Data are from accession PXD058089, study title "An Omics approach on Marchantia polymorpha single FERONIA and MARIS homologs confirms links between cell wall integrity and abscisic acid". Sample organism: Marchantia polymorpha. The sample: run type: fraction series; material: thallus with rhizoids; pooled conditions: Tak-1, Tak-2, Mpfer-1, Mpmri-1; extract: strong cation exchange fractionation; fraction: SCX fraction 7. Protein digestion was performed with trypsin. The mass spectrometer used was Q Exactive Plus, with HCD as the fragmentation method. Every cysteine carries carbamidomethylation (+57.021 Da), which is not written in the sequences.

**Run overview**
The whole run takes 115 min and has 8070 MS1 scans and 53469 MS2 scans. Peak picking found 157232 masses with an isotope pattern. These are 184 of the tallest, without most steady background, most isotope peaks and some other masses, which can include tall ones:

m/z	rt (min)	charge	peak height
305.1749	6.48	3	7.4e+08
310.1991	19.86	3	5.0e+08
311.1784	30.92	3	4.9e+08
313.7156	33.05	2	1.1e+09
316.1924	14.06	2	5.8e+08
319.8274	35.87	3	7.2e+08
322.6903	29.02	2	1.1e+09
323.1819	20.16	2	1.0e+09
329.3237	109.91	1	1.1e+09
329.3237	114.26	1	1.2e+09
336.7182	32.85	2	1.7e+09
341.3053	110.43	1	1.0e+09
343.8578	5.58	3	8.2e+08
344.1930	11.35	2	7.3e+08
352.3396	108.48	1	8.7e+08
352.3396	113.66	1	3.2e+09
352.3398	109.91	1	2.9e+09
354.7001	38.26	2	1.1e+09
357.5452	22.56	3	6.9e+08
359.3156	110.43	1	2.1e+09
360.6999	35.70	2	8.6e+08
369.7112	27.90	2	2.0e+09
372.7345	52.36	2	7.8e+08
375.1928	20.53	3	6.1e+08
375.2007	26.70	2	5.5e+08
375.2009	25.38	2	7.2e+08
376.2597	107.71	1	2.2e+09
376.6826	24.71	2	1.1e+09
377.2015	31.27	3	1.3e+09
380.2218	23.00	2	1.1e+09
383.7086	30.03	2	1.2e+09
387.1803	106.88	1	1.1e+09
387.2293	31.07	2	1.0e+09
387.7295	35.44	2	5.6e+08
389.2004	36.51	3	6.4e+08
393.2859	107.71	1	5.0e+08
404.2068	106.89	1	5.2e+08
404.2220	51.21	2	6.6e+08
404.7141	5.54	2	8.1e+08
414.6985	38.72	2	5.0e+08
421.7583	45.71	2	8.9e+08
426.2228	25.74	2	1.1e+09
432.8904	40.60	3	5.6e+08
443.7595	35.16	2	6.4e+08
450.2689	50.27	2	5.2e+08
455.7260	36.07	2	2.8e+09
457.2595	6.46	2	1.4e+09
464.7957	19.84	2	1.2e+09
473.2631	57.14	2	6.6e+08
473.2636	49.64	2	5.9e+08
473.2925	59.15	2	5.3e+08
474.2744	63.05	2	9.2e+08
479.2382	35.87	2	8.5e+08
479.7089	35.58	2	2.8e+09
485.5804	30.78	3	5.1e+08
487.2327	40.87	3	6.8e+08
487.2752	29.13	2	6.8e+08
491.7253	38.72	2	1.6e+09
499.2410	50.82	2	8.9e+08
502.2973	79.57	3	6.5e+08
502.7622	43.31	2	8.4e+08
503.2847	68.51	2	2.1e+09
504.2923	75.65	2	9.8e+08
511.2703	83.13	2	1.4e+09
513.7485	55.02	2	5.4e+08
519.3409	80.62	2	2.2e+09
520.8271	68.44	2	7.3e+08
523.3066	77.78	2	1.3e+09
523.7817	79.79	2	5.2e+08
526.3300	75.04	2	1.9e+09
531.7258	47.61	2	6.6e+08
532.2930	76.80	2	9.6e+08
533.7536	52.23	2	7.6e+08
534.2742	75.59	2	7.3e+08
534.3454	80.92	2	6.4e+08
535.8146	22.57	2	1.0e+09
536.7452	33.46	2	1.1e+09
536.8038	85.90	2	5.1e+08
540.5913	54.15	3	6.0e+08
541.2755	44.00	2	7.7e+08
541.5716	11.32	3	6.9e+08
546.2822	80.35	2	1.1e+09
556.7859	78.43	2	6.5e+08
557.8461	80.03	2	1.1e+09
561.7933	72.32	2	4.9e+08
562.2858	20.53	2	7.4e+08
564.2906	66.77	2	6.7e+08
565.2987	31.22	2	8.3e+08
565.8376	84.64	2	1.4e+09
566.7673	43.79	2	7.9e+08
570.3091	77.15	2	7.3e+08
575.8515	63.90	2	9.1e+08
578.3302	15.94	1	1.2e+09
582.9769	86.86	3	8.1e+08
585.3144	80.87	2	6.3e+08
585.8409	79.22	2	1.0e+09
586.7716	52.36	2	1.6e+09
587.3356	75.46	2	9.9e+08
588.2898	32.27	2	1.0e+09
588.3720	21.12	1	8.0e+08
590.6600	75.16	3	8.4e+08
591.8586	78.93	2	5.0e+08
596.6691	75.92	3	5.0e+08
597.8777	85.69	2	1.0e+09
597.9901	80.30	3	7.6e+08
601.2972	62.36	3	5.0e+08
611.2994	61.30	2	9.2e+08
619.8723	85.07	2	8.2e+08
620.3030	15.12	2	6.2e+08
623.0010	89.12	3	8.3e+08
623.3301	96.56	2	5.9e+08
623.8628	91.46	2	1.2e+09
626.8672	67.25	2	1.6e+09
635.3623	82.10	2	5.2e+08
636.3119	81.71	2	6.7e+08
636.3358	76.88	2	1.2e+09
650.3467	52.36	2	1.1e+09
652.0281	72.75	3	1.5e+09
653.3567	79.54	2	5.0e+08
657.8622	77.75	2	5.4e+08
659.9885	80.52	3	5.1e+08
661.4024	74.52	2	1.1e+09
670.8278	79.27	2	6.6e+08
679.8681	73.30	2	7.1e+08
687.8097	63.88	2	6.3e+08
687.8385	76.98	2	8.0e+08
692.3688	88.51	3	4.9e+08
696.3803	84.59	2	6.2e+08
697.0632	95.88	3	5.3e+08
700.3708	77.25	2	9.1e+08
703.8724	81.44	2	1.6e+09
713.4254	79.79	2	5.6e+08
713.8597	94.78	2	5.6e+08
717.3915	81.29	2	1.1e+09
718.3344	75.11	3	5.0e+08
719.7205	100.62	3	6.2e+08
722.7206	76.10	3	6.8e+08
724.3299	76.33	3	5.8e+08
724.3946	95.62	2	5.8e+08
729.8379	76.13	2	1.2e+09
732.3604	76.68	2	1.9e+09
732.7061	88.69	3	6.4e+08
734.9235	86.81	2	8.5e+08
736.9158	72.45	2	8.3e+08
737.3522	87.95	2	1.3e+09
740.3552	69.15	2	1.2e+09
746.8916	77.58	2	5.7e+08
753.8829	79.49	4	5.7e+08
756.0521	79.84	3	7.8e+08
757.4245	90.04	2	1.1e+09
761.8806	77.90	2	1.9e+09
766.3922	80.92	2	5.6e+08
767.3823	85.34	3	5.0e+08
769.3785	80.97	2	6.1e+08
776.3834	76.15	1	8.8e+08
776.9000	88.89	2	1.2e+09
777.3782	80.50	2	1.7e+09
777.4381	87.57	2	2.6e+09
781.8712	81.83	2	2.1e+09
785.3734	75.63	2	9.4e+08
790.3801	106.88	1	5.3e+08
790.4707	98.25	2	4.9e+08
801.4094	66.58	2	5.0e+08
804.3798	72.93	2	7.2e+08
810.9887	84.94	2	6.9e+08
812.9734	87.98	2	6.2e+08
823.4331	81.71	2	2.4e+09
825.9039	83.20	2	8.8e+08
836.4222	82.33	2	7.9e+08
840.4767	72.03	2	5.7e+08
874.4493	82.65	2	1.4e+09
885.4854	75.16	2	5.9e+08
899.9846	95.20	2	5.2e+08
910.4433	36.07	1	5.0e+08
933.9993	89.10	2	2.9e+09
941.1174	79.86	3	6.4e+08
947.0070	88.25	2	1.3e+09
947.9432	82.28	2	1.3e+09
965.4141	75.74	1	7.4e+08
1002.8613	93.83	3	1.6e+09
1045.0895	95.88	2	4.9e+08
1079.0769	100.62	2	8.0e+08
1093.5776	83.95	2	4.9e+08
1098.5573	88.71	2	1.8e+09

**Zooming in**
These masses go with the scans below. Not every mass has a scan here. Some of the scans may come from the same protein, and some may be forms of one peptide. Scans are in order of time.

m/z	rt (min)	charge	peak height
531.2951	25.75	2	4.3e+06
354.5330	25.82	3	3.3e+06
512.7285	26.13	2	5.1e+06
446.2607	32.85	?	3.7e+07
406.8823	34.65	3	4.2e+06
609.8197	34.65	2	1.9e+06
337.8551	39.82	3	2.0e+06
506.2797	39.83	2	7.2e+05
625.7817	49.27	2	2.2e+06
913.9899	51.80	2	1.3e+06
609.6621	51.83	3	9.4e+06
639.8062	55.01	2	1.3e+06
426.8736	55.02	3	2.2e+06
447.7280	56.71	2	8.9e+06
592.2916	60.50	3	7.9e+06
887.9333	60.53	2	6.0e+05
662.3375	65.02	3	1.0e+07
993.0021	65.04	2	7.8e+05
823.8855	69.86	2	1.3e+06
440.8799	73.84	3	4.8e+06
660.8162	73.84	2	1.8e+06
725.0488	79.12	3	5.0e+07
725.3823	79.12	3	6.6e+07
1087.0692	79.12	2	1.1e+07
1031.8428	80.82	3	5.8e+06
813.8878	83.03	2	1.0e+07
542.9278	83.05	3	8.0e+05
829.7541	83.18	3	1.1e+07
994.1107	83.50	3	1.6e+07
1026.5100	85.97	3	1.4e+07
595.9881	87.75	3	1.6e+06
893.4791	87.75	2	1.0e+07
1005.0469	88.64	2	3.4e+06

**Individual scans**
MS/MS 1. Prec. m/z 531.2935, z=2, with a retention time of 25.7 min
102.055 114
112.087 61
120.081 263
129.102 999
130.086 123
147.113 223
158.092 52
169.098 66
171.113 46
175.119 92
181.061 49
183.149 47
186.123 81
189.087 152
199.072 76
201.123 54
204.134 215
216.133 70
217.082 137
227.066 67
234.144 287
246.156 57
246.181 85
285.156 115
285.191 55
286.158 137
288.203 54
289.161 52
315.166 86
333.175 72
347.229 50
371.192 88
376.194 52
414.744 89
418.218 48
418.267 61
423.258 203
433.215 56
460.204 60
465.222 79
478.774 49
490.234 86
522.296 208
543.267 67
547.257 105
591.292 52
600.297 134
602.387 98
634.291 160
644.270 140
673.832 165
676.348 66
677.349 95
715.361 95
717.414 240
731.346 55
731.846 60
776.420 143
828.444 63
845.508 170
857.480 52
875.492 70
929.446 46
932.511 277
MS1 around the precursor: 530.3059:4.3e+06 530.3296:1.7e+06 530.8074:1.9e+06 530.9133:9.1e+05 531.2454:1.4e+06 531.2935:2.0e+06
Candidate: SEKDALAISK
Assignment confidence: secure, 99%
Source protein: Carbamoyl phosphate synthase arginine-specific large chain, chloroplastic (AXG93_1587s1090, A0A176WNZ6)
Peak labels: y1 = 147.113 | y2 = 234.144 | y3 = 347.229 | y4 = 418.267 | y6 = 602.387 | y7 = 717.414 | y8 = 845.508 | y8^2 = 423.258 | b2 = 217.082 | b4 = 460.204 | b7 = 715.361 | b8 = 828.444 | y1-18 = 129.102 | y1-17 = 130.086 | y2-18 = 216.133 | y8-17^2 = 414.744 | y9-18^2 = 478.774 | b2-18 = 199.072 | a2 = 189.087 | int KDA = 315.166 | int DALA = 371.192 | E immonium = 102.055
Further peaks fit a co-eluting peptide: EDFNRPPTSGGGSGGR, charge 3, m/z 530.91; its peaks: y1 = 175.119 | y3 = 289.161 | y4 = 376.194 | y5 = 433.215 | y6 = 490.234 | y7 = 547.257 | y8 = 634.291 | y11 = 929.446

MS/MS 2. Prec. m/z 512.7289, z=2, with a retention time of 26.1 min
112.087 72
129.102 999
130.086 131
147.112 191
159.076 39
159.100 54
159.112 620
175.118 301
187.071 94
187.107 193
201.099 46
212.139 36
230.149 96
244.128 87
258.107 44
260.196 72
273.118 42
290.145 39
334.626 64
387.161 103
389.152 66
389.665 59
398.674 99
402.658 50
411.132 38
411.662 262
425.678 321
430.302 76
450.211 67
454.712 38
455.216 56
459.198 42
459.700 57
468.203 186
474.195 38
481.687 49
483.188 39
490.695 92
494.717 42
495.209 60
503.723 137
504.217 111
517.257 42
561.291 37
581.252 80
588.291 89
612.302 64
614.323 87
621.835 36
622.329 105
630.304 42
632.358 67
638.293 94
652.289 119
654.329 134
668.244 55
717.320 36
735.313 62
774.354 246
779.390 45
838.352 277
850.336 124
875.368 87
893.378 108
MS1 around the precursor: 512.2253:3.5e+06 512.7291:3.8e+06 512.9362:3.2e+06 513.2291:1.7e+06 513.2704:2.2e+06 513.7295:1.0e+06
Candidate: SVGEAMAM(ox)GR
Assignment confidence: probable, 95%
Source protein: Carbamoyl phosphate synthase arginine-specific large chain, chloroplastic (AXG93_1587s1090, A0A176WNZ6)
Peak labels: y1 = 175.118 | y4 = 450.211 | y5 = 581.252 | y6 = 652.289 | y8 = 838.352 | b2 = 187.107 | b3 = 244.128 | b9 = 850.336 | y5-64 = 517.257 | y6-64 = 588.291 | y8-64 = 774.354 | a2 = 159.112 | precursor-18^2 = 503.723 | precursor-17^2 = 504.217 | int GEA = 258.107 | R-17 immonium = 112.087

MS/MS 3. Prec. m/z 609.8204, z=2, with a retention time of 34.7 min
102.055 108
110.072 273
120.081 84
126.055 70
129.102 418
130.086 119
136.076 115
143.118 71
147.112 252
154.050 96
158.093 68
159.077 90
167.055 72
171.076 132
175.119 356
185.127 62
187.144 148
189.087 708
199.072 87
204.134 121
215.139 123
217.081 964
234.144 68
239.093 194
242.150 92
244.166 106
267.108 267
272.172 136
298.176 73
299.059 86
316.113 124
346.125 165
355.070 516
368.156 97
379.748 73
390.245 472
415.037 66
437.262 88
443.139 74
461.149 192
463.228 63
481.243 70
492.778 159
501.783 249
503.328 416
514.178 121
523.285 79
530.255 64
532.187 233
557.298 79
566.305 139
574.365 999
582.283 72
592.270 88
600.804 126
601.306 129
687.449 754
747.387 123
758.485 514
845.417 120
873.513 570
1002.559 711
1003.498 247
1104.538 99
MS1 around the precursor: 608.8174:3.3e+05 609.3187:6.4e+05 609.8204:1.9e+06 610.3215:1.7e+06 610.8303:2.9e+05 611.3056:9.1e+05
Candidate: SEEDALAISKR
Assignment confidence: secure, 99%
Source protein: a variant or close relative of Carbamoyl phosphate synthase arginine-specific large chain, chloroplastic (AXG93_1587s1090, A0A176WNZ6)
Peak labels: y1 = 175.119 | y3 = 390.245 | y4 = 503.328 | y5 = 574.365 | y6 = 687.449 | y7 = 758.485 | y7^2 = 379.748 | y8 = 873.513 | y8^2 = 437.262 | y9 = 1002.559 | y9^2 = 501.783 | y10^2 = 566.305 | b2 = 217.081 | b3 = 346.125 | b4 = 461.149 | b5 = 532.187 | y1-17 = 158.093 | y9-18^2 = 492.778 | y10-18^2 = 557.298 | b2-18 = 199.072 | b4-18 = 443.139 | b5-18 = 514.178 | a2 = 189.087 | precursor-17^2 = 601.306 | int AL = 185.127 | int EDA = 316.113 | E immonium = 102.055

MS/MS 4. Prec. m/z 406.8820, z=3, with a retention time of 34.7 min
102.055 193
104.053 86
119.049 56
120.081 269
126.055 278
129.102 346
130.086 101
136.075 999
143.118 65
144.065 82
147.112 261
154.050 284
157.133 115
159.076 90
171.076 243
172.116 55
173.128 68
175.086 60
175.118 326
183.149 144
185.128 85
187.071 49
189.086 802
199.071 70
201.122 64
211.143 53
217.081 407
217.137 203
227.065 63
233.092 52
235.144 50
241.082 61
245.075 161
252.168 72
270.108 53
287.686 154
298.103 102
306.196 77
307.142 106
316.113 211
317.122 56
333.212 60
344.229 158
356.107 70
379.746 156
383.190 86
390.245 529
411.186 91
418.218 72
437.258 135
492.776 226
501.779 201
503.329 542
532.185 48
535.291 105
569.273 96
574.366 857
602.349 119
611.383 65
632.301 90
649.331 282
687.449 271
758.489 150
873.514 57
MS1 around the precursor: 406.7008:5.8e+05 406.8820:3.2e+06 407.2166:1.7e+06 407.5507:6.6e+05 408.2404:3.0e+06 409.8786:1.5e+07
The same neutral mass as scan 3, in a different charge state and at about the same time. Shared peaks include scan 3's y4, y5, y6, y7, y7^2, y8, y8^2 and y9^2.
Candidate: SEEDALAISKR
Assignment confidence: secure, 99%
Source protein: a variant or close relative of Carbamoyl phosphate synthase arginine-specific large chain, chloroplastic (AXG93_1587s1090, A0A176WNZ6)
Peak labels: y1 = 175.118 | y3 = 390.245 | y4 = 503.329 | y4^2 = 252.168 | y5 = 574.366 | y5^2 = 287.686 | y6 = 687.449 | y6^2 = 344.229 | y7 = 758.489 | y7^2 = 379.746 | y8 = 873.514 | y8^2 = 437.258 | y9^2 = 501.779 | b2 = 217.081 | b5 = 532.185 | y9-18^2 = 492.776 | b2-18 = 199.071 | a2 = 189.086 | int AL-28 = 157.133 | int DA-28 = 159.076 | int IS-28 = 173.128 | int AL = 185.128 | int DA = 187.071 | int IS = 201.122 | int ED-18 = 227.065 | int ED = 245.075 | int EDA-18 = 298.103 | int EDA = 316.113 | E immonium = 102.055

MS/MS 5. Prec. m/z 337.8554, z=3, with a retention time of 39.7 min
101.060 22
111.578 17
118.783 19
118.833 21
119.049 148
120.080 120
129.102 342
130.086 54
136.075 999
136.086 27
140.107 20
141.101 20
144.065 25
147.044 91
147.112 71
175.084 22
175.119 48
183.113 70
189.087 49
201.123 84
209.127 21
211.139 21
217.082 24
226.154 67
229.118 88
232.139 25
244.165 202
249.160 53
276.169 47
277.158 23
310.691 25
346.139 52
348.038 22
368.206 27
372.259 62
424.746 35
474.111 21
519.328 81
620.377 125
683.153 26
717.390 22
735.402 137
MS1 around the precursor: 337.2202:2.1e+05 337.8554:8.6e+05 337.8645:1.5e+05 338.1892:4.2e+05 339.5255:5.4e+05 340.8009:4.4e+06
Candidate: YLDTFKPK
Assignment confidence: secure, 99%
Source protein: Carbamoyl phosphate synthase arginine-specific large chain, chloroplastic (AXG93_1587s1090, A0A176WNZ6)
Peak labels: y1 = 147.112 | y2 = 244.165 | y3 = 372.259 | y4 = 519.328 | y5 = 620.377 | y5^2 = 310.691 | y6 = 735.402 | y6^2 = 368.206 | y7^2 = 424.746 | b2 = 277.158 | y1-18 = 129.102 | y1-17 = 130.086 | y2-18 = 226.154 | y6-18 = 717.390 | a2 = 249.160 | int DT-28 = 189.087 | int LD-28 = 201.123 | int DT = 217.082 | int LD = 229.118 | int FK = 276.169 | F immonium = 120.080 | Y immonium = 136.075

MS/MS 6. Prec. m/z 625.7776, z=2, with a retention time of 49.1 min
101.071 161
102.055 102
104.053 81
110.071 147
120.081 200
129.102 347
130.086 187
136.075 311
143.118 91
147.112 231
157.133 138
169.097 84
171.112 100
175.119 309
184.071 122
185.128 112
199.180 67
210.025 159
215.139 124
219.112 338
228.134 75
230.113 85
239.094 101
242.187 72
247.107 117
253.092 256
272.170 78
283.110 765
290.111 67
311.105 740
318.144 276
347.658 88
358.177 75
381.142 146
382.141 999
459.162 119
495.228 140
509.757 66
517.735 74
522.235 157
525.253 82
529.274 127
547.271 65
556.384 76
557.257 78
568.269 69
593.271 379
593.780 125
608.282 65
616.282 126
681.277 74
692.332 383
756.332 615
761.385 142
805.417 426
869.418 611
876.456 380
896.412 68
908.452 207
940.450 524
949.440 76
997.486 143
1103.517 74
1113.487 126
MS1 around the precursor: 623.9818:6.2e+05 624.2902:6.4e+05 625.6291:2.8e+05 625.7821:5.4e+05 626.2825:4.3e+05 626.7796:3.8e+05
Candidate: M(ox)YALYAAM(ox)ER
Assignment confidence: probable, 90%
Source protein: Carbamoyl phosphate synthase arginine-specific large chain, chloroplastic (AXG93_1587s1090, A0A176WNZ6)
Peak labels: y1 = 175.119 | y4 = 522.235 | y5 = 593.271 | y6 = 756.332 | y7 = 869.418 | y8 = 940.450 | y9 = 1103.517 | b2 = 311.105 | b3 = 382.141 | b4 = 495.228 | y5-64 = 529.274 | y6-64 = 692.332 | y7-64 = 805.417 | y8-64 = 876.456 | b2-64 = 247.107 | b3-64 = 318.144 | a2 = 283.110 | precursor-64^2 = 593.780 | int AL-28 = 157.133 | int AL = 185.128 | E immonium = 102.055 | M immonium = 104.053 | Y immonium = 136.075

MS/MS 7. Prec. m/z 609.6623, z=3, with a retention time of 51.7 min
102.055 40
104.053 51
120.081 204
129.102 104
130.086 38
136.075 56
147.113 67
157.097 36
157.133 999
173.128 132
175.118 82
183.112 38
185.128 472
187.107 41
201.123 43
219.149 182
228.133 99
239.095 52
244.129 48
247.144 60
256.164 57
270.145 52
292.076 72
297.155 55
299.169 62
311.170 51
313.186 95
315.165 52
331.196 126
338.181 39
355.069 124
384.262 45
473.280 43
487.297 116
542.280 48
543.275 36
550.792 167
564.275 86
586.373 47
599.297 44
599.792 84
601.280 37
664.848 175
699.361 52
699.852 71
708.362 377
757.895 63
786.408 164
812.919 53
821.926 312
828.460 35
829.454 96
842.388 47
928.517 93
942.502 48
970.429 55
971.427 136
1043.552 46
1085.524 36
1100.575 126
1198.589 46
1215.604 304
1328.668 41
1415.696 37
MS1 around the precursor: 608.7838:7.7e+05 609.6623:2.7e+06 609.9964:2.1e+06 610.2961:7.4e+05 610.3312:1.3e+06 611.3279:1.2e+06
Candidate: AIAGVSLN(deam)GTNNQVRPSK
Assignment confidence: secure, 99%
Source protein: OTU domain-containing protein (AXG93_2318s1250, A0A176VN84)
Peak labels: y1 = 147.113 | y3 = 331.196 | y4 = 487.297 | y7 = 828.460 | y8 = 942.502 | y9 = 1043.552 | y10 = 1100.575 | y10^2 = 550.792 | y11 = 1215.604 | y12^2 = 664.848 | y13^2 = 708.362 | y14^2 = 757.895 | y15^2 = 786.408 | y16^2 = 821.926 | b2 = 185.128 | b3 = 256.164 | b4 = 313.186 | y1-18 = 129.102 | y1-17 = 130.086 | y3-18^2 = 157.097 | y10-17^2 = 542.280 | y11-17 = 1198.589 | y11-18^2 = 599.297 | y11-17^2 = 599.792 | y13-18^2 = 699.361 | y13-17^2 = 699.852 | y16-18^2 = 812.919 | a2 = 157.133 | int SL-28 = 173.128 | int SL-18 = 183.112 | int VS = 187.107 | int SL = 201.123 | int QV = 228.133 | int GVS = 244.129 | int AGVS = 315.165

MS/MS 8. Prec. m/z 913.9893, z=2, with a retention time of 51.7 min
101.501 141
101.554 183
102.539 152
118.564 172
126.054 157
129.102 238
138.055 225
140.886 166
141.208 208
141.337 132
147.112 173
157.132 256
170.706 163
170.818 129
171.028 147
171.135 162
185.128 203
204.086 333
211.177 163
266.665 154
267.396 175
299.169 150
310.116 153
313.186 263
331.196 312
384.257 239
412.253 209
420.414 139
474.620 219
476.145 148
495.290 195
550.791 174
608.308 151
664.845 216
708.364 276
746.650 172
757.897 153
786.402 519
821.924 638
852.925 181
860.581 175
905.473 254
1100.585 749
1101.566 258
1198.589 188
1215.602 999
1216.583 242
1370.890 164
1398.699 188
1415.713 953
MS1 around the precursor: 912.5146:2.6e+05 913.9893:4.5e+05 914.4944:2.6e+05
The same neutral mass as scan 7, at another charge and at about the same time. The peaks in common include that scan's y10, y10^2, y11, y12^2, y13^2, y14^2, y15^2 and y16^2.
Candidate: AIAGVSLN(deam)GTNNQVRPSK
Assignment confidence: probable, 95%
Source protein: OTU domain-containing protein (AXG93_2318s1250, A0A176VN84)
Peak labels: y1 = 147.112 | y3 = 331.196 | y10 = 1100.585 | y10^2 = 550.791 | y11 = 1215.602 | y11^2 = 608.308 | y12^2 = 664.845 | y13 = 1415.713 | y13^2 = 708.364 | y14^2 = 757.897 | y15^2 = 786.402 | y16^2 = 821.924 | b2 = 185.128 | b4 = 313.186 | b5 = 412.253 | y1-18 = 129.102 | y13-17 = 1398.699 | a2 = 157.132 | a5 = 384.257 | precursor-17^2 = 905.473

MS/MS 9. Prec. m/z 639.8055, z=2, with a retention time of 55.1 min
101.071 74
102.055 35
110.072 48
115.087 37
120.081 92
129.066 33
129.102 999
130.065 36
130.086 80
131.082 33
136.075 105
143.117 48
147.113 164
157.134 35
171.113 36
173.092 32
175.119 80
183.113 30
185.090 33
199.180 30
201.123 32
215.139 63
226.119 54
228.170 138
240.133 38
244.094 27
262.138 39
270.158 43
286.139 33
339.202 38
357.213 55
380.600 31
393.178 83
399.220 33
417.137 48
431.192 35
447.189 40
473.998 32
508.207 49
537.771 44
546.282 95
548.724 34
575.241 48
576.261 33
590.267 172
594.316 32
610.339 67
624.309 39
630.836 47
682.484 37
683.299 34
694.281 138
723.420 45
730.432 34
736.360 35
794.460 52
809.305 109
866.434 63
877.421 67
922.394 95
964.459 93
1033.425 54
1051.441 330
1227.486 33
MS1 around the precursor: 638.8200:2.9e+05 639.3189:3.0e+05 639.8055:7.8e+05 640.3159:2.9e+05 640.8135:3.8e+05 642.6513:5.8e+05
Candidate: VKELDWDMDK
Assignment confidence: secure, 99%
Source protein: Carbamoyl phosphate synthase arginine-specific large chain, chloroplastic (AXG93_1587s1090, A0A176WNZ6)
Peak labels: y1 = 147.113 | y2 = 262.138 | y3 = 393.178 | y4 = 508.207 | y5 = 694.281 | y6 = 809.305 | y7 = 922.394 | y8 = 1051.441 | y9^2 = 590.267 | b2 = 228.170 | b3 = 357.213 | y1-18 = 129.102 | y1-17 = 130.086 | y8-18 = 1033.425 | b3-18 = 339.202 | int DWD = 417.137 | E immonium = 102.055

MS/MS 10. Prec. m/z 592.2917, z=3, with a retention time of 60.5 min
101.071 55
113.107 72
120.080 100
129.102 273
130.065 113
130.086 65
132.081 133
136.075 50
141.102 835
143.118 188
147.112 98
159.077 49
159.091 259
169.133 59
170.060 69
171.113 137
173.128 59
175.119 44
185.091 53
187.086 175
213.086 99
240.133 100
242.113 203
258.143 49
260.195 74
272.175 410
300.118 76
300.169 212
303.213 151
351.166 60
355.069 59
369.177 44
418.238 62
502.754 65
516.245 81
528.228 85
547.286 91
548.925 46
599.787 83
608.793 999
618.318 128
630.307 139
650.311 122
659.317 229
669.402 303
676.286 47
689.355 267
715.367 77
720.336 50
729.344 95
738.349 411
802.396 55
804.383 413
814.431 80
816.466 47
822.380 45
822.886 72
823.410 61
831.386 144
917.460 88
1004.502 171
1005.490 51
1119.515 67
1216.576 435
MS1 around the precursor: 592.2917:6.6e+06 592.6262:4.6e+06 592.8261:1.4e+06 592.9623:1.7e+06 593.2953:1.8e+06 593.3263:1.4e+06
Candidate: IWGTTPDSIDAAEDRK
Assignment confidence: secure, 99%
Source protein: Carbamoyl phosphate synthase arginine-specific large chain, chloroplastic (AXG93_1587s1090, A0A176WNZ6)
Peak labels: y1 = 147.112 | y2 = 303.213 | y3 = 418.238 | y4 = 547.286 | y5 = 618.318 | y6 = 689.355 | y7 = 804.383 | y8 = 917.460 | y9 = 1004.502 | y9^2 = 502.754 | y10 = 1119.515 | y11 = 1216.576 | y11^2 = 608.793 | y12^2 = 659.317 | y14^2 = 738.349 | y15^2 = 831.386 | b2 = 300.169 | y1-18 = 129.102 | y1-17 = 130.086 | y11-18^2 = 599.787 | y12-18^2 = 650.311 | y14-18^2 = 729.344 | y15-18^2 = 822.380 | a2 = 272.175 | int GT = 159.077 | int PD-28 = 185.091 | int PD = 213.086 | int PDS = 300.118 | int PDSID = 528.228 | W immonium = 159.091 | y15-18^2 M+1 = 822.886

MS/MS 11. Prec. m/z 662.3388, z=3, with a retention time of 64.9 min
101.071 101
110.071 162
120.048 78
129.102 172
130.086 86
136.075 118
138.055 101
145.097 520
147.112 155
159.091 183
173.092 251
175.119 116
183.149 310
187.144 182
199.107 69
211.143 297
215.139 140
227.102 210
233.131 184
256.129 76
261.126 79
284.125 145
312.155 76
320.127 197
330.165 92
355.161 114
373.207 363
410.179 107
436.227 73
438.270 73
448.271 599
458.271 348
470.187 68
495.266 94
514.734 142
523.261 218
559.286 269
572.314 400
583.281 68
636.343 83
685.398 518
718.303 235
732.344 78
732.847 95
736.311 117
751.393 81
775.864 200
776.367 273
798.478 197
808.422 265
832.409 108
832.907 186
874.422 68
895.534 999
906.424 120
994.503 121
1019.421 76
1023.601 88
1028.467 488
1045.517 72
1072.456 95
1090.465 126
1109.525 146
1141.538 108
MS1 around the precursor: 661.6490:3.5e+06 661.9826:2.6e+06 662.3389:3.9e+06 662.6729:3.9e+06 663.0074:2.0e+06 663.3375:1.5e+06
Candidate: EYKEDAPEGAPLLNPSVR
Assignment confidence: secure, 99%
Source protein: OTU domain-containing protein (AXG93_2318s1250, A0A176VN84)
Peak labels: y1 = 175.119 | y4 = 458.271 | y5 = 572.314 | y6 = 685.398 | y7 = 798.478 | y8 = 895.534 | y8^2 = 448.271 | y10 = 1023.601 | b6 = 736.311 | b9 = 1019.421 | b10 = 1090.465 | b6-18 = 718.303 | b10-18 = 1072.456 | int DAP = 284.125 | int APEG = 355.161 | int PLLN = 438.270 | Y immonium = 136.075
Further peaks fit a co-eluting peptide: TAM(ox)LSGAGHLPQEDWPEK, charge 3, m/z 661.65; its peaks: y1 = 147.112 | b2 = 173.092 | b3 = 320.127 | y3 = 373.207 | y4 = 559.286 | y8 = 1028.467

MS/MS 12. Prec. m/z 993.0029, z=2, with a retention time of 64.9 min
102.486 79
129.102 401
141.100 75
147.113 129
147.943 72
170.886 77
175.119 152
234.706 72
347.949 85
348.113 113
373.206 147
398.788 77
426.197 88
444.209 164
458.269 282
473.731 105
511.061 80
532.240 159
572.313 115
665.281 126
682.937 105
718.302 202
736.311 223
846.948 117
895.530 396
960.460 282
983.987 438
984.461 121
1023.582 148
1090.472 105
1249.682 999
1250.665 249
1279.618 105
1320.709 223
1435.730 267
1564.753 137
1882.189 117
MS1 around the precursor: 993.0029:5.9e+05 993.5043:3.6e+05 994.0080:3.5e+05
Same neutral mass as scan 11, at another charge and at about the same time. The peaks in common include that scan's b6, b10, y1, y4, y5, y8 and y10.
Candidate: EYKEDAPEGAPLLNPSVR
Assignment confidence: secure, 99%
Source protein: OTU domain-containing protein (AXG93_2318s1250, A0A176VN84)
Peak labels: y1 = 175.119 | y4 = 458.269 | y5 = 572.313 | y8 = 895.530 | y10 = 1023.582 | y12 = 1249.682 | y13 = 1320.709 | y14 = 1435.730 | y16^2 = 846.948 | b5 = 665.281 | b6 = 736.311 | b10 = 1090.472 | b4-18 = 532.240 | b6-18 = 718.302 | precursor-18^2 = 983.987 | int KEDA = 444.209

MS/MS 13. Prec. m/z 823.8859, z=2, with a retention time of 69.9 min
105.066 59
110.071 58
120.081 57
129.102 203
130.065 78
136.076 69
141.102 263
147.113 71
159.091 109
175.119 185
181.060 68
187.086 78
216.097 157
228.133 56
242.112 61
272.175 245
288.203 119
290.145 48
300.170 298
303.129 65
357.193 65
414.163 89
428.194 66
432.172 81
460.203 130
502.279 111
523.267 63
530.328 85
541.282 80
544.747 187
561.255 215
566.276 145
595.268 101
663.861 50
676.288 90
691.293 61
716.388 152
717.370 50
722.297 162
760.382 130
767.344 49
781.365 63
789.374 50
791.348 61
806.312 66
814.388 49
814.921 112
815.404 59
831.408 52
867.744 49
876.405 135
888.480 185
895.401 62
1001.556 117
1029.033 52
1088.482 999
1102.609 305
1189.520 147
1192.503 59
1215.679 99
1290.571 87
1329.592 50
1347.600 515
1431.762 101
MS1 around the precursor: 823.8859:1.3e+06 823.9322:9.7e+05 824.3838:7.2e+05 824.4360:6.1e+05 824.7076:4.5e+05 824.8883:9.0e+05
Against scan 10, the neutral mass is about 128.10 Da lighter. Recurring here: scan 10's b2. Moved by the same mass: that scan's y2 to 175.119 (y1 here), y3 to 290.145 (y2 here), y7 to 676.288 (y6 here), y8 to 789.374 (y7 here), y9 to 876.405 (y8 here).
Candidate: IWGTTPDSIDAAEDR
Assignment confidence: secure, 99%
Source protein: Carbamoyl phosphate synthase arginine-specific large chain, chloroplastic (AXG93_1587s1090, A0A176WNZ6)
Peak labels: y1 = 175.119 | y2 = 290.145 | y6 = 676.288 | y7 = 789.374 | y8 = 876.405 | y10 = 1088.482 | y10^2 = 544.747 | y11 = 1189.520 | y11^2 = 595.268 | y12 = 1290.571 | y13 = 1347.600 | y14^2 = 767.344 | b2 = 300.170 | b3 = 357.193 | y13-18 = 1329.592 | b5-18 = 541.282 | a2 = 272.175 | W immonium = 159.091
Further peaks fit a co-eluting peptide: SQSEITLKDDLELR, charge 2, m/z 823.93; its peaks: b2 = 216.097 | y2 = 288.203 | b3 = 303.129 | b4 = 432.172 | y4 = 530.328 | y6 = 760.382 | y7 = 888.480 | y8 = 1001.556 | y9 = 1102.609 | y12 = 1431.762

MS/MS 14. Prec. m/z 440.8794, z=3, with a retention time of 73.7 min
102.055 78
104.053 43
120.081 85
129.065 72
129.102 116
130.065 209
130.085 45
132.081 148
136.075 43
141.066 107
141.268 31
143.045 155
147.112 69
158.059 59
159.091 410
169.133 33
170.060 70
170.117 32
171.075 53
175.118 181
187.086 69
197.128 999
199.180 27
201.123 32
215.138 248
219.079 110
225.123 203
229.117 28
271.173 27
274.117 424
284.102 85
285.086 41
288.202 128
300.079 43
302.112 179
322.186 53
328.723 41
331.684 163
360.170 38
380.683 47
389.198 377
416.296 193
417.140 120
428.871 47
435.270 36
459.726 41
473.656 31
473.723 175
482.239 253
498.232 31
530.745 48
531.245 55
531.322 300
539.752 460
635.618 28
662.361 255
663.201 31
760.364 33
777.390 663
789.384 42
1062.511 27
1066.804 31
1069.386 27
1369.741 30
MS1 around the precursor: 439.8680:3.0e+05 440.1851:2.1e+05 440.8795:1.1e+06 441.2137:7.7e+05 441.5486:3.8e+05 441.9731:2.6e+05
Candidate: ELDWDMDKLR
Assignment confidence: secure, 99%
Source protein: Carbamoyl phosphate synthase arginine-specific large chain, chloroplastic (AXG93_1587s1090, A0A176WNZ6)
Peak labels: y1 = 175.118 | y2 = 288.202 | y3 = 416.296 | y4 = 531.322 | y5 = 662.361 | y5^2 = 331.684 | y6 = 777.390 | y6^2 = 389.198 | y7^2 = 482.239 | y8^2 = 539.752 | y8^3 = 360.170 | y2-17 = 271.173 | y6-17 = 760.364 | y6-17^2 = 380.683 | y7-17^2 = 473.723 | y8-18^2 = 530.745 | b2-18 = 225.123 | a1 = 102.055 | a2 = 215.138 | int LD-28 = 201.123 | int LD = 229.117 | int DW-28 = 274.117 | int DW = 302.112 | int DWD = 417.140 | M immonium = 104.053 | W immonium = 159.091 | y8-18^2 M+1 = 531.245

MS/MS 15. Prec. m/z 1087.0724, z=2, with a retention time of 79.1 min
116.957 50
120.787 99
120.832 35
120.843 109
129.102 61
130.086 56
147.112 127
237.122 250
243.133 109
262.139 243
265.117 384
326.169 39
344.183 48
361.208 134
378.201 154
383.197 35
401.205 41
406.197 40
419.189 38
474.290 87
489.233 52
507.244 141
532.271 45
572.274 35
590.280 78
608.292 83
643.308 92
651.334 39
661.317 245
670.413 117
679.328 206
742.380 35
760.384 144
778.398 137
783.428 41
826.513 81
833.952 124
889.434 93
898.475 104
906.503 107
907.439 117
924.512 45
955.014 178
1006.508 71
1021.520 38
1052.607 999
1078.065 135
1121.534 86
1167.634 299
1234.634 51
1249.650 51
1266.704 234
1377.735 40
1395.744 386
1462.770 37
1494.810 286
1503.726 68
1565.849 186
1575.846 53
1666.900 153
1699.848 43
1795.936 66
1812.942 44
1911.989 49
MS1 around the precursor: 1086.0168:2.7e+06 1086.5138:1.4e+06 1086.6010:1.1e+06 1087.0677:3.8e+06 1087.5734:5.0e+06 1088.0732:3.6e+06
Candidate: TYLETAVEVDPERPVLVDK
Assignment confidence: secure, 99%
Source protein: Carbamoyl phosphate synthase arginine-specific large chain, chloroplastic (AXG93_1587s1090, A0A176WNZ6)
Peak labels: y1 = 147.112 | y2 = 262.139 | y3 = 361.208 | y4 = 474.290 | y6 = 670.413 | y7 = 826.513 | y9 = 1052.607 | y10 = 1167.634 | y11 = 1266.704 | y12 = 1395.744 | y13 = 1494.810 | y14 = 1565.849 | y14^2 = 783.428 | y15 = 1666.900 | y15^2 = 833.952 | y16 = 1795.936 | y16^2 = 898.475 | y17^2 = 955.014 | b2 = 265.117 | b3 = 378.201 | b4 = 507.244 | b5 = 608.292 | b6 = 679.328 | b7 = 778.398 | b8 = 907.439 | b9 = 1006.508 | b10 = 1121.534 | b13 = 1503.726 | b15 = 1699.848 | b16 = 1812.942 | b17 = 1911.989 | y1-18 = 129.102 | y1-17 = 130.086 | y3-17 = 344.183 | y12-18 = 1377.735 | b4-18 = 489.233 | b5-18 = 590.280 | b6-18 = 661.317 | b7-18 = 760.384 | b8-18 = 889.434 | a2 = 237.122 | a6 = 651.334 | precursor-18^2 = 1078.065 | int LE = 243.133 | int ETAV = 401.205 | int YLE = 406.197

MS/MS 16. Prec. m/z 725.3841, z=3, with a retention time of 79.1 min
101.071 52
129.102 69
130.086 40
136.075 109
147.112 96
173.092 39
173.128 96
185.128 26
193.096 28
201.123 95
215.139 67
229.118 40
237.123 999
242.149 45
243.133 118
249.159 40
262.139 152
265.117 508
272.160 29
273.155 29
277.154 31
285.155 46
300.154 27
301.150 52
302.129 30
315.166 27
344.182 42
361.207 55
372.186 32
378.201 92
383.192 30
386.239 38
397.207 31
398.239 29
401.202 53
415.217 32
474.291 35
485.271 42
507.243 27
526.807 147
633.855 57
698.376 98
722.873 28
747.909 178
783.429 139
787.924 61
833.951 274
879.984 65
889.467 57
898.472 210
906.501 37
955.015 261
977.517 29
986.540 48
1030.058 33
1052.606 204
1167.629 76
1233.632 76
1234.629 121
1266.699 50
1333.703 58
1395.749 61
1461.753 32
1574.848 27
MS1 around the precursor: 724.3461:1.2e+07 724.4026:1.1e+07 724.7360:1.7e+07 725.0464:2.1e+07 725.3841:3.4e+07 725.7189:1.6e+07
Candidate: TYLETAVEVDPERPVLVDK via the M+1 peak
Assignment confidence: secure, 99%
Source protein: Carbamoyl phosphate synthase arginine-specific large chain, chloroplastic (AXG93_1587s1090, A0A176WNZ6)
Peak labels: y1 = 147.112 | y2 = 262.139 | y3 = 361.207 | y4 = 474.291 | y9 = 1052.606 | y9^2 = 526.807 | y10 = 1167.629 | y11 = 1266.699 | y11^2 = 633.855 | y12 = 1395.749 | y12^2 = 698.376 | y13^2 = 747.909 | y14^2 = 783.429 | y15^2 = 833.951 | y16^2 = 898.472 | y17^2 = 955.015 | b2 = 265.117 | b3 = 378.201 | b4 = 507.243 | y1-18 = 129.102 | y1-17 = 130.086 | y3-17 = 344.182 | y16-18^2 = 889.467 | a2 = 237.123 | int TA = 173.092 | int VE-28 = 201.123 | int LE-28 = 215.139 | int VE = 229.118 | int LE = 243.133 | int YL-28 = 249.159 | int TAV = 272.160 | int YL = 277.154 | int AVE = 300.154 | int ETAV = 401.202 | int LETA = 415.217 | Y immonium = 136.075

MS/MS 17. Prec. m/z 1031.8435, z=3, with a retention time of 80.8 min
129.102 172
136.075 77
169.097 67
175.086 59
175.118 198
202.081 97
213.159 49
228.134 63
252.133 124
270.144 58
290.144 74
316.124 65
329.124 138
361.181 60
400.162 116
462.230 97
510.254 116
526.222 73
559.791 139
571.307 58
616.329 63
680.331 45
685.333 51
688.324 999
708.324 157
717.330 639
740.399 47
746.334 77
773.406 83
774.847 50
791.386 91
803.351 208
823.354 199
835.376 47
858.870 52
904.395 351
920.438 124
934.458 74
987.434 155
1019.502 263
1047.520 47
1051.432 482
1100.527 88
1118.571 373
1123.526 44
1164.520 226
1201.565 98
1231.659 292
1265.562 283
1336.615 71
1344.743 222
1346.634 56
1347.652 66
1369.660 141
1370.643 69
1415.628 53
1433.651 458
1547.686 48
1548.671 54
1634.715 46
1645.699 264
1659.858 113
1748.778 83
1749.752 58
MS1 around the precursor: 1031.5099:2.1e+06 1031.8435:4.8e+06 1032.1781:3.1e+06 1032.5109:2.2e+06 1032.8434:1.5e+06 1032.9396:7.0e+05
Candidate: ALKEEGYEVVLINSNPATIM(ox)TDPETADR via the M+1 peak
Assignment confidence: secure, 99%
Source protein: Carbamoyl phosphate synthase arginine-specific large chain, chloroplastic (AXG93_1587s1090, A0A176WNZ6)
Peak labels: y1 = 175.118 | y2 = 290.144 | y3 = 361.181 | y4 = 462.230 | y6 = 688.324 | y7 = 803.351 | y8 = 904.395 | y9 = 1051.432 | y9^2 = 526.222 | y10 = 1164.520 | y11 = 1265.562 | y12 = 1336.615 | y13 = 1433.651 | y13^2 = 717.330 | y14 = 1547.686 | y15 = 1634.715 | y16 = 1748.778 | b5 = 571.307 | b7 = 791.386 | b8 = 920.438 | b9 = 1019.502 | b9^2 = 510.254 | b10 = 1118.571 | b10^2 = 559.791 | b11 = 1231.659 | b11^2 = 616.329 | b12 = 1344.743 | b14^2 = 773.406 | b15 = 1659.858 | y9-64 = 987.434 | y11-64 = 1201.565 | y13-64 = 1369.660 | y13-18 = 1415.628 | y13-64^2 = 685.333 | y13-18^2 = 708.324 | int PA = 169.097 | int NS = 202.081 | int VL = 213.159 | int IN = 228.134 | int PAT-18 = 252.133 | int PAT = 270.144 | int NSN = 316.124 | Y immonium = 136.075

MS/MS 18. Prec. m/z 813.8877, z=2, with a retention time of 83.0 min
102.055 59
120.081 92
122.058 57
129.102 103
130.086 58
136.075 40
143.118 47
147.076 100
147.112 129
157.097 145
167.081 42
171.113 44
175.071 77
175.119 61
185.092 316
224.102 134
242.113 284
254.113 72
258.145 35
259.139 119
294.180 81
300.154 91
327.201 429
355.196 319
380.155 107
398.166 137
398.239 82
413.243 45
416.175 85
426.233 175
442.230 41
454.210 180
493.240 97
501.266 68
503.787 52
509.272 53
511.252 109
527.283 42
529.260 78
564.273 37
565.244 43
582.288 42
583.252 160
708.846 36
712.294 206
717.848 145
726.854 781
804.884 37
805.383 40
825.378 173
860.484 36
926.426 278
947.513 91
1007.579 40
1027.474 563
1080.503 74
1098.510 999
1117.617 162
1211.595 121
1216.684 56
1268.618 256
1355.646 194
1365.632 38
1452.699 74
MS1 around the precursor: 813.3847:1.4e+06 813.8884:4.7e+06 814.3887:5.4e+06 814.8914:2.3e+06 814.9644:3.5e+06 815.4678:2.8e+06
Candidate: SSPSGIATTLEECFK
Assignment confidence: secure, 99%
Source protein: Carbamoyl phosphate synthase arginine-specific large chain, chloroplastic (AXG93_1587s1090, A0A176WNZ6)
Peak labels: y1 = 147.112 | y2 = 294.180 | y3 = 454.210 | y4 = 583.252 | y5 = 712.294 | y6 = 825.378 | y7 = 926.426 | y8 = 1027.474 | y9 = 1098.510 | y10 = 1211.595 | y11 = 1268.618 | y12 = 1355.646 | y13 = 1452.699 | y13^2 = 726.854 | b2 = 175.071 | b5 = 416.175 | b6 = 529.260 | y1-18 = 129.102 | y1-17 = 130.086 | y4-18 = 565.244 | y9-18 = 1080.503 | y13-18^2 = 717.848 | b3-18 = 254.113 | b5-18 = 398.166 | b6-18 = 511.252 | b7-18 = 582.288 | a2 = 147.076 | a6 = 501.266 | precursor-18^2 = 804.884 | int GI-28 = 143.118 | int SP-28 = 157.097 | int SP-18 = 167.081 | int GI = 171.113 | int SP = 185.092 | int PSG-18 = 224.102 | int PSG = 242.113 | int SGI = 258.145 | int PSGI = 355.196 | int PSGIA = 426.233 | int PSGIAT = 527.283 | E immonium = 102.055 | F immonium = 120.081 | precursor-18^2 M+1 = 805.383

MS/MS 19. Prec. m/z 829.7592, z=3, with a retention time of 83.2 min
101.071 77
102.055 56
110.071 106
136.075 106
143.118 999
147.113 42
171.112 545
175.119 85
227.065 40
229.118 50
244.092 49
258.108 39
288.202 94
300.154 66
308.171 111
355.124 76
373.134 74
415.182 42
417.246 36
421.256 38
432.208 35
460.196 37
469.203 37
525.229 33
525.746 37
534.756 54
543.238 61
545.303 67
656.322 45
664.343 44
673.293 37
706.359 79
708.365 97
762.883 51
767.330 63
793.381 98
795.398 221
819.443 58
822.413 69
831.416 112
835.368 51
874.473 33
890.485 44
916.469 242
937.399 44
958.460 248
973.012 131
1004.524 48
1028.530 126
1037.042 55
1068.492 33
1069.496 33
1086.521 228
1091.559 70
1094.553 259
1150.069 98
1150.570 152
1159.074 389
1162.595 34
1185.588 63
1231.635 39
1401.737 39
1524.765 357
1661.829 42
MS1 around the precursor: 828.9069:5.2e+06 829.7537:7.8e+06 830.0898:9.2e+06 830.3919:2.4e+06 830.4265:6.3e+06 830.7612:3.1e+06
Candidate: AVEDQIGLHPELVQYSYQELR
Assignment confidence: secure, 99%
Source protein: OTU domain-containing protein (AXG93_2318s1250, A0A176VN84)
Peak labels: y1 = 175.119 | y2 = 288.202 | y3 = 417.246 | y4 = 545.303 | y5 = 708.365 | y6 = 795.398 | y7 = 958.460 | y8 = 1086.521 | y9 = 1185.588 | y12 = 1524.765 | y12^2 = 762.883 | y13 = 1661.829 | y13^2 = 831.416 | y15^2 = 916.469 | y16^2 = 973.012 | y17^2 = 1037.042 | y18^2 = 1094.553 | y19^2 = 1159.074 | b2 = 171.112 | b3 = 300.154 | b4 = 415.182 | b5 = 543.238 | b6 = 656.322 | b13 = 1401.737 | y8-17 = 1069.496 | y8-18^2 = 534.756 | y13-18^2 = 822.413 | y17-17^2 = 1028.530 | y19-18^2 = 1150.069 | y19-17^2 = 1150.570 | b5-18 = 525.229 | a2 = 143.118 | int VE = 229.118 | int DQ = 244.092 | int QE = 258.108 | int GLH = 308.171 | int EDQ-18 = 355.124 | int EDQ = 373.134 | int IGLH = 421.256 | Q immonium = 101.071 | E immonium = 102.055 | H immonium = 110.071 | Y immonium = 136.075
Further peaks fit a co-eluting peptide: AHEESNVSTIEEASNALSTLEEK, charge 3, m/z 830.06; its peaks: y1 = 147.113 | y6 = 706.359 | b7 = 767.330 | y7 = 819.443 | y8 = 890.485 | y9 = 1004.524 | b10 = 1068.492 | y10 = 1091.559 | y11 = 1162.595

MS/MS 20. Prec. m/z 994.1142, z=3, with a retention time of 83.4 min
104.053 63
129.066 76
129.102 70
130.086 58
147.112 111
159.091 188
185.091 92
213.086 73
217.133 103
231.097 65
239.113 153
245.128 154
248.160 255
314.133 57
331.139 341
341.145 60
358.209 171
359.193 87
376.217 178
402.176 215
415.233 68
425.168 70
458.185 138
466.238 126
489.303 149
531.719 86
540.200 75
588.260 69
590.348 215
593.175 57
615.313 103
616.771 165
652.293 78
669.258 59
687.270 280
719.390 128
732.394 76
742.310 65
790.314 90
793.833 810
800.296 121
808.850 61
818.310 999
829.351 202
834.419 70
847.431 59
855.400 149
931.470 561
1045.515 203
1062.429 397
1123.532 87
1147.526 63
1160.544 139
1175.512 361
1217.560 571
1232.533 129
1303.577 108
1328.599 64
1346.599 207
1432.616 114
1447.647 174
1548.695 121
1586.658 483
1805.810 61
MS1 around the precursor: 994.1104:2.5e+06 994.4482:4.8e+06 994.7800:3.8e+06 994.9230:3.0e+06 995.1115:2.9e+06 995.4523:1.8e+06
Candidate: THADDFMPFIGAETTEGDNPDETLQTK
Assignment confidence: secure, 99%
Source protein: OTU domain-containing protein (AXG93_2318s1250, A0A176VN84)
Peak labels: y1 = 147.112 | y2 = 248.160 | y3 = 376.217 | y4 = 489.303 | y5 = 590.348 | y6 = 719.390 | y7 = 834.419 | y8 = 931.470 | y8^2 = 466.238 | y9 = 1045.515 | y10 = 1160.544 | y11 = 1217.560 | y12 = 1346.599 | y13 = 1447.647 | y14 = 1548.695 | y17 = 1805.810 | y21^2 = 1147.526 | b2 = 239.113 | b5 = 540.200 | b6 = 687.270 | b7 = 818.310 | b8^2 = 458.185 | b9 = 1062.429 | b9^2 = 531.719 | b10 = 1175.512 | b10^2 = 588.260 | b11 = 1232.533 | b11^2 = 616.771 | b12 = 1303.577 | b12^2 = 652.293 | b13 = 1432.616 | y1-18 = 129.102 | y1-17 = 130.086 | y3-18 = 358.209 | y3-17 = 359.193 | y12-18 = 1328.599 | b6-18 = 669.258 | b7-18 = 800.296 | b15-18^2 = 808.850 | a7 = 790.314 | int GA = 129.066 | int PD-28 = 185.091 | int PD = 213.086 | int PF-28 = 217.133 | int ET = 231.097 | int PF = 245.128 | int PFIG = 415.233 | int PFIGAE = 615.313 | M immonium = 104.053

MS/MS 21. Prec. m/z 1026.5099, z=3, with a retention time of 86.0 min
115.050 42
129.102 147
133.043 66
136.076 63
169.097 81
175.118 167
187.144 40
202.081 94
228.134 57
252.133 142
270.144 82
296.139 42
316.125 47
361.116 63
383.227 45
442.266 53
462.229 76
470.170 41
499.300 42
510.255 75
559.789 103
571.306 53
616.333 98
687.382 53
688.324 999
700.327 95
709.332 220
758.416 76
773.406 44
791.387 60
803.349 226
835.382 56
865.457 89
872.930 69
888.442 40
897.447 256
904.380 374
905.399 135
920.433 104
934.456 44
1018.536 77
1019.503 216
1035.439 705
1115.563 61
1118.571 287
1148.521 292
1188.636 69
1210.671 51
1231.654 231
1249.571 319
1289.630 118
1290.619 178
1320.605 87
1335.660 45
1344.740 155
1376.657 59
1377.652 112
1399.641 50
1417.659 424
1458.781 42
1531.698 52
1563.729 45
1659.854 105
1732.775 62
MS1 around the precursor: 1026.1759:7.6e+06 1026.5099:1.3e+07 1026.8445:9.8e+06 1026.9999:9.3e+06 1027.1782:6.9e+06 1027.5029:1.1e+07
Candidate: ALKEEGYEVVLINSNPATIMTDPETADR via the M+1 peak
Assignment confidence: secure, 99%
Source protein: Carbamoyl phosphate synthase arginine-specific large chain, chloroplastic (AXG93_1587s1090, A0A176WNZ6)
Peak labels: y1 = 175.118 | y4 = 462.229 | y5^2 = 296.139 | y6 = 688.324 | y7 = 803.349 | y9 = 1035.439 | y10 = 1148.521 | y11 = 1249.571 | y12 = 1320.605 | y13 = 1417.659 | y13^2 = 709.332 | y14 = 1531.698 | y16 = 1732.775 | b4 = 442.266 | b5 = 571.306 | b7 = 791.387 | b8 = 920.433 | b9 = 1019.503 | b9^2 = 510.255 | b10 = 1118.571 | b10^2 = 559.789 | b11 = 1231.654 | b11^2 = 616.333 | b12 = 1344.740 | b13 = 1458.781 | b14^2 = 773.406 | b15 = 1659.854 | y13-18 = 1399.641 | y13-18^2 = 700.327 | int PA = 169.097 | int NS = 202.081 | int IN = 228.134 | int PAT-18 = 252.133 | int PAT = 270.144 | int NSN = 316.125 | int PATI = 383.227 | Y immonium = 136.076

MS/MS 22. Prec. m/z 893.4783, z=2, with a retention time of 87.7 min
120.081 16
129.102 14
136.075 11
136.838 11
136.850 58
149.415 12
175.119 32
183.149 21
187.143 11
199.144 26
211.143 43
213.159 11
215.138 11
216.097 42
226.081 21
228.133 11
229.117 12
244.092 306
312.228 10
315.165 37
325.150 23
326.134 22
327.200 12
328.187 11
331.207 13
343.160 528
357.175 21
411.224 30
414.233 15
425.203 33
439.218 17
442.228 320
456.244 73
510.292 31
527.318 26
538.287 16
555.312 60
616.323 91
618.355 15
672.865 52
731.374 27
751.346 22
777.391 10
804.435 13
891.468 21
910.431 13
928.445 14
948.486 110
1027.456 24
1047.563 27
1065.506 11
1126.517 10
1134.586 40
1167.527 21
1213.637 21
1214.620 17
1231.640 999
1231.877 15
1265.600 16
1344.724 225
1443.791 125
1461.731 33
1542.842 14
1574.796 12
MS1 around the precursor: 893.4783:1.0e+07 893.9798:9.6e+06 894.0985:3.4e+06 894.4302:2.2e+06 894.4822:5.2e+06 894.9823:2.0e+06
Candidate: NEVVLPSVGSWSSLGVR
Assignment confidence: secure, 99%
Source protein: Carbamoyl phosphate synthase arginine-specific large chain, chloroplastic (AXG93_1587s1090, A0A176WNZ6)
Peak labels: y1 = 175.119 | y3 = 331.207 | y6 = 618.355 | y7 = 804.435 | y8 = 891.468 | y9 = 948.486 | y10 = 1047.563 | y11 = 1134.586 | y12 = 1231.640 | y12^2 = 616.323 | y13 = 1344.724 | y13^2 = 672.865 | y14 = 1443.791 | b2 = 244.092 | b3 = 343.160 | b4 = 442.228 | b5 = 555.312 | y12-18 = 1213.637 | y12-17 = 1214.620 | b2-18 = 226.081 | b3-18 = 325.150 | b3-17 = 326.134 | b4-17 = 425.203 | b5-17 = 538.287 | a2 = 216.097 | a3 = 315.165 | a4 = 414.233 | a5 = 527.318 | int LP-28 = 183.149 | int VV = 199.144 | int LP = 211.143 | int VL = 213.159 | int EV = 229.117 | int VVL = 312.228 | int EVV = 328.187
Further peaks fit a co-eluting peptide: AYHEQLSVPEITNAVFEPSSMMAK, charge 3, m/z 893.77; its peaks: y7 = 751.346 | b8 = 928.445 | y9 = 1027.456 | y10 = 1126.517

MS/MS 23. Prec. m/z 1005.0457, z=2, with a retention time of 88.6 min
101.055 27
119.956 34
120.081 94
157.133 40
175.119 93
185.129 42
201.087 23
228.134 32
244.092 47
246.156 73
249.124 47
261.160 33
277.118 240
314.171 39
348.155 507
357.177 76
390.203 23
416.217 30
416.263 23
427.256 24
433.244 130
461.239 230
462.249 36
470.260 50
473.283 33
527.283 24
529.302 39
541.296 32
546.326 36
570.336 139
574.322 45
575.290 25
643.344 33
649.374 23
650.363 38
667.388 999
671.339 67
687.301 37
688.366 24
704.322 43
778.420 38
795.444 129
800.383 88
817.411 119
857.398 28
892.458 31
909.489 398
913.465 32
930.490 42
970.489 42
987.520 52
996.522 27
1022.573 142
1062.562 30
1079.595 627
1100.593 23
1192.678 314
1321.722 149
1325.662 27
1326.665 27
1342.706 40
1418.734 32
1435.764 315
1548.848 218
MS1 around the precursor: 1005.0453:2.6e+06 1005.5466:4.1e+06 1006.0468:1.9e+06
Candidate: FEAILNELGINQPPGGIAR
Assignment confidence: secure, 99%
Source protein: Carbamoyl phosphate synthase arginine-specific large chain, chloroplastic (AXG93_1587s1090, A0A176WNZ6)
Peak labels: y1 = 175.119 | y2 = 246.156 | y4 = 416.263 | y5 = 473.283 | y6 = 570.336 | y7 = 667.388 | y8 = 795.444 | y9 = 909.489 | y10 = 1022.573 | y11 = 1079.595 | y12 = 1192.678 | y13 = 1321.722 | y14 = 1435.764 | y15 = 1548.848 | b2 = 277.118 | b3 = 348.155 | b4 = 461.239 | b5 = 574.322 | b6 = 688.366 | b7 = 817.411 | b8 = 930.490 | b9 = 987.520 | b10 = 1100.593 | b12 = 1342.706 | y7-17 = 650.363 | y8-17 = 778.420 | y9-17 = 892.458 | y11-17 = 1062.562 | y14-17 = 1418.734 | b6-17 = 671.339 | b7-17 = 800.383 | b8-17 = 913.465 | b9-17 = 970.489 | b12-17 = 1325.662 | a2 = 249.124 | a4 = 433.244 | a5 = 546.326 | precursor-17^2 = 996.522 | int AI-28 = 157.133 | int AI = 185.129 | int EA = 201.087 | int LN = 228.134 | int NE = 244.092 | int EAI = 314.171 | int LNE = 357.177 | int EAIL = 427.256 | int ILNE = 470.260 | F immonium = 120.081 | b12-17 M+1 = 1326.665

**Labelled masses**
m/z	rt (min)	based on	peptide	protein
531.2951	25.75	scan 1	SEKDALAISK	Carbamoyl phosphate synthase arginine-specific large chain, chloroplastic (A0A176WNZ6)
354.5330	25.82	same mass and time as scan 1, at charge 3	SEKDALAISK	Carbamoyl phosphate synthase arginine-specific large chain, chloroplastic (A0A176WNZ6)
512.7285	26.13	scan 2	SVGEAMAM(ox)GR	Carbamoyl phosphate synthase arginine-specific large chain, chloroplastic (A0A176WNZ6)
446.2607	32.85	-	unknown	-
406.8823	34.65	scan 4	SEEDALAISKR	a variant or close relative of Carbamoyl phosphate synthase arginine-specific large chain, chloroplastic (A0A176WNZ6)
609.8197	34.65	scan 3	SEEDALAISKR	a variant or close relative of Carbamoyl phosphate synthase arginine-specific large chain, chloroplastic (A0A176WNZ6)
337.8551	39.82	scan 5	YLDTFKPK	Carbamoyl phosphate synthase arginine-specific large chain, chloroplastic (A0A176WNZ6)
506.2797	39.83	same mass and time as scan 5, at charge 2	YLDTFKPK	Carbamoyl phosphate synthase arginine-specific large chain, chloroplastic (A0A176WNZ6)
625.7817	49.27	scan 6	M(ox)YALYAAM(ox)ER	Carbamoyl phosphate synthase arginine-specific large chain, chloroplastic (A0A176WNZ6)
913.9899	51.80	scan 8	AIAGVSLN(deam)GTNNQVRPSK	OTU domain-containing protein (A0A176VN84)
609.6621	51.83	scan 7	AIAGVSLN(deam)GTNNQVRPSK	OTU domain-containing protein (A0A176VN84)
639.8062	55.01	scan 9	VKELDWDMDK	Carbamoyl phosphate synthase arginine-specific large chain, chloroplastic (A0A176WNZ6)
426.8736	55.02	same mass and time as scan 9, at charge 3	VKELDWDMDK	Carbamoyl phosphate synthase arginine-specific large chain, chloroplastic (A0A176WNZ6)
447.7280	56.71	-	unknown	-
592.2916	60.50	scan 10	IWGTTPDSIDAAEDRK	Carbamoyl phosphate synthase arginine-specific large chain, chloroplastic (A0A176WNZ6)
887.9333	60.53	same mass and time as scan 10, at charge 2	IWGTTPDSIDAAEDRK	Carbamoyl phosphate synthase arginine-specific large chain, chloroplastic (A0A176WNZ6)
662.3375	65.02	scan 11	EYKEDAPEGAPLLNPSVR	OTU domain-containing protein (A0A176VN84)
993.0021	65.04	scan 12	EYKEDAPEGAPLLNPSVR	OTU domain-containing protein (A0A176VN84)
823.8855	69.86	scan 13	IWGTTPDSIDAAEDR	Carbamoyl phosphate synthase arginine-specific large chain, chloroplastic (A0A176WNZ6)
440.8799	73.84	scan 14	ELDWDMDKLR	Carbamoyl phosphate synthase arginine-specific large chain, chloroplastic (A0A176WNZ6)
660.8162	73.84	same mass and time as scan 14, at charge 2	ELDWDMDKLR	Carbamoyl phosphate synthase arginine-specific large chain, chloroplastic (A0A176WNZ6)
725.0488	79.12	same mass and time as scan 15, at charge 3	TYLETAVEVDPERPVLVDK	Carbamoyl phosphate synthase arginine-specific large chain, chloroplastic (A0A176WNZ6)
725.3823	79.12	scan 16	TYLETAVEVDPERPVLVDK via the M+1 peak	Carbamoyl phosphate synthase arginine-specific large chain, chloroplastic (A0A176WNZ6)
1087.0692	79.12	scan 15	TYLETAVEVDPERPVLVDK	Carbamoyl phosphate synthase arginine-specific large chain, chloroplastic (A0A176WNZ6)
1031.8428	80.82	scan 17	ALKEEGYEVVLINSNPATIM(ox)TDPETADR via the M+1 peak	Carbamoyl phosphate synthase arginine-specific large chain, chloroplastic (A0A176WNZ6)
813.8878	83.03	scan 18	SSPSGIATTLEECFK	Carbamoyl phosphate synthase arginine-specific large chain, chloroplastic (A0A176WNZ6)
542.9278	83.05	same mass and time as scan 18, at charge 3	SSPSGIATTLEECFK	Carbamoyl phosphate synthase arginine-specific large chain, chloroplastic (A0A176WNZ6)
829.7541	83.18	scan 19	AVEDQIGLHPELVQYSYQELR	OTU domain-containing protein (A0A176VN84)
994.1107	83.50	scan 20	THADDFMPFIGAETTEGDNPDETLQTK	OTU domain-containing protein (A0A176VN84)
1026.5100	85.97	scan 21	ALKEEGYEVVLINSNPATIMTDPETADR via the M+1 peak	Carbamoyl phosphate synthase arginine-specific large chain, chloroplastic (A0A176WNZ6)
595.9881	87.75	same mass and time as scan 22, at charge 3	NEVVLPSVGSWSSLGVR	Carbamoyl phosphate synthase arginine-specific large chain, chloroplastic (A0A176WNZ6)
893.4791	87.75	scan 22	NEVVLPSVGSWSSLGVR	Carbamoyl phosphate synthase arginine-specific large chain, chloroplastic (A0A176WNZ6)
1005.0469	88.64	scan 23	FEAILNELGINQPPGGIAR	Carbamoyl phosphate synthase arginine-specific large chain, chloroplastic (A0A176WNZ6)

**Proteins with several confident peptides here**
- Scans 1, 2, 3, 4, 5, 6, 9, 10, 13, 14, 15, 16, 17, 18, 21, 22 and 23: 14 peptides of Carbamoyl phosphate synthase arginine-specific large chain, chloroplastic (AXG93_1587s1090, A0A176WNZ6) or of its close relatives.
- Scans 7, 8, 11, 12, 19 and 20: 4 peptides of OTU domain-containing protein (AXG93_2318s1250, A0A176VN84). These scans cover residues 112-129, 190-210, 219-245 and 291-308 of its 337 residues.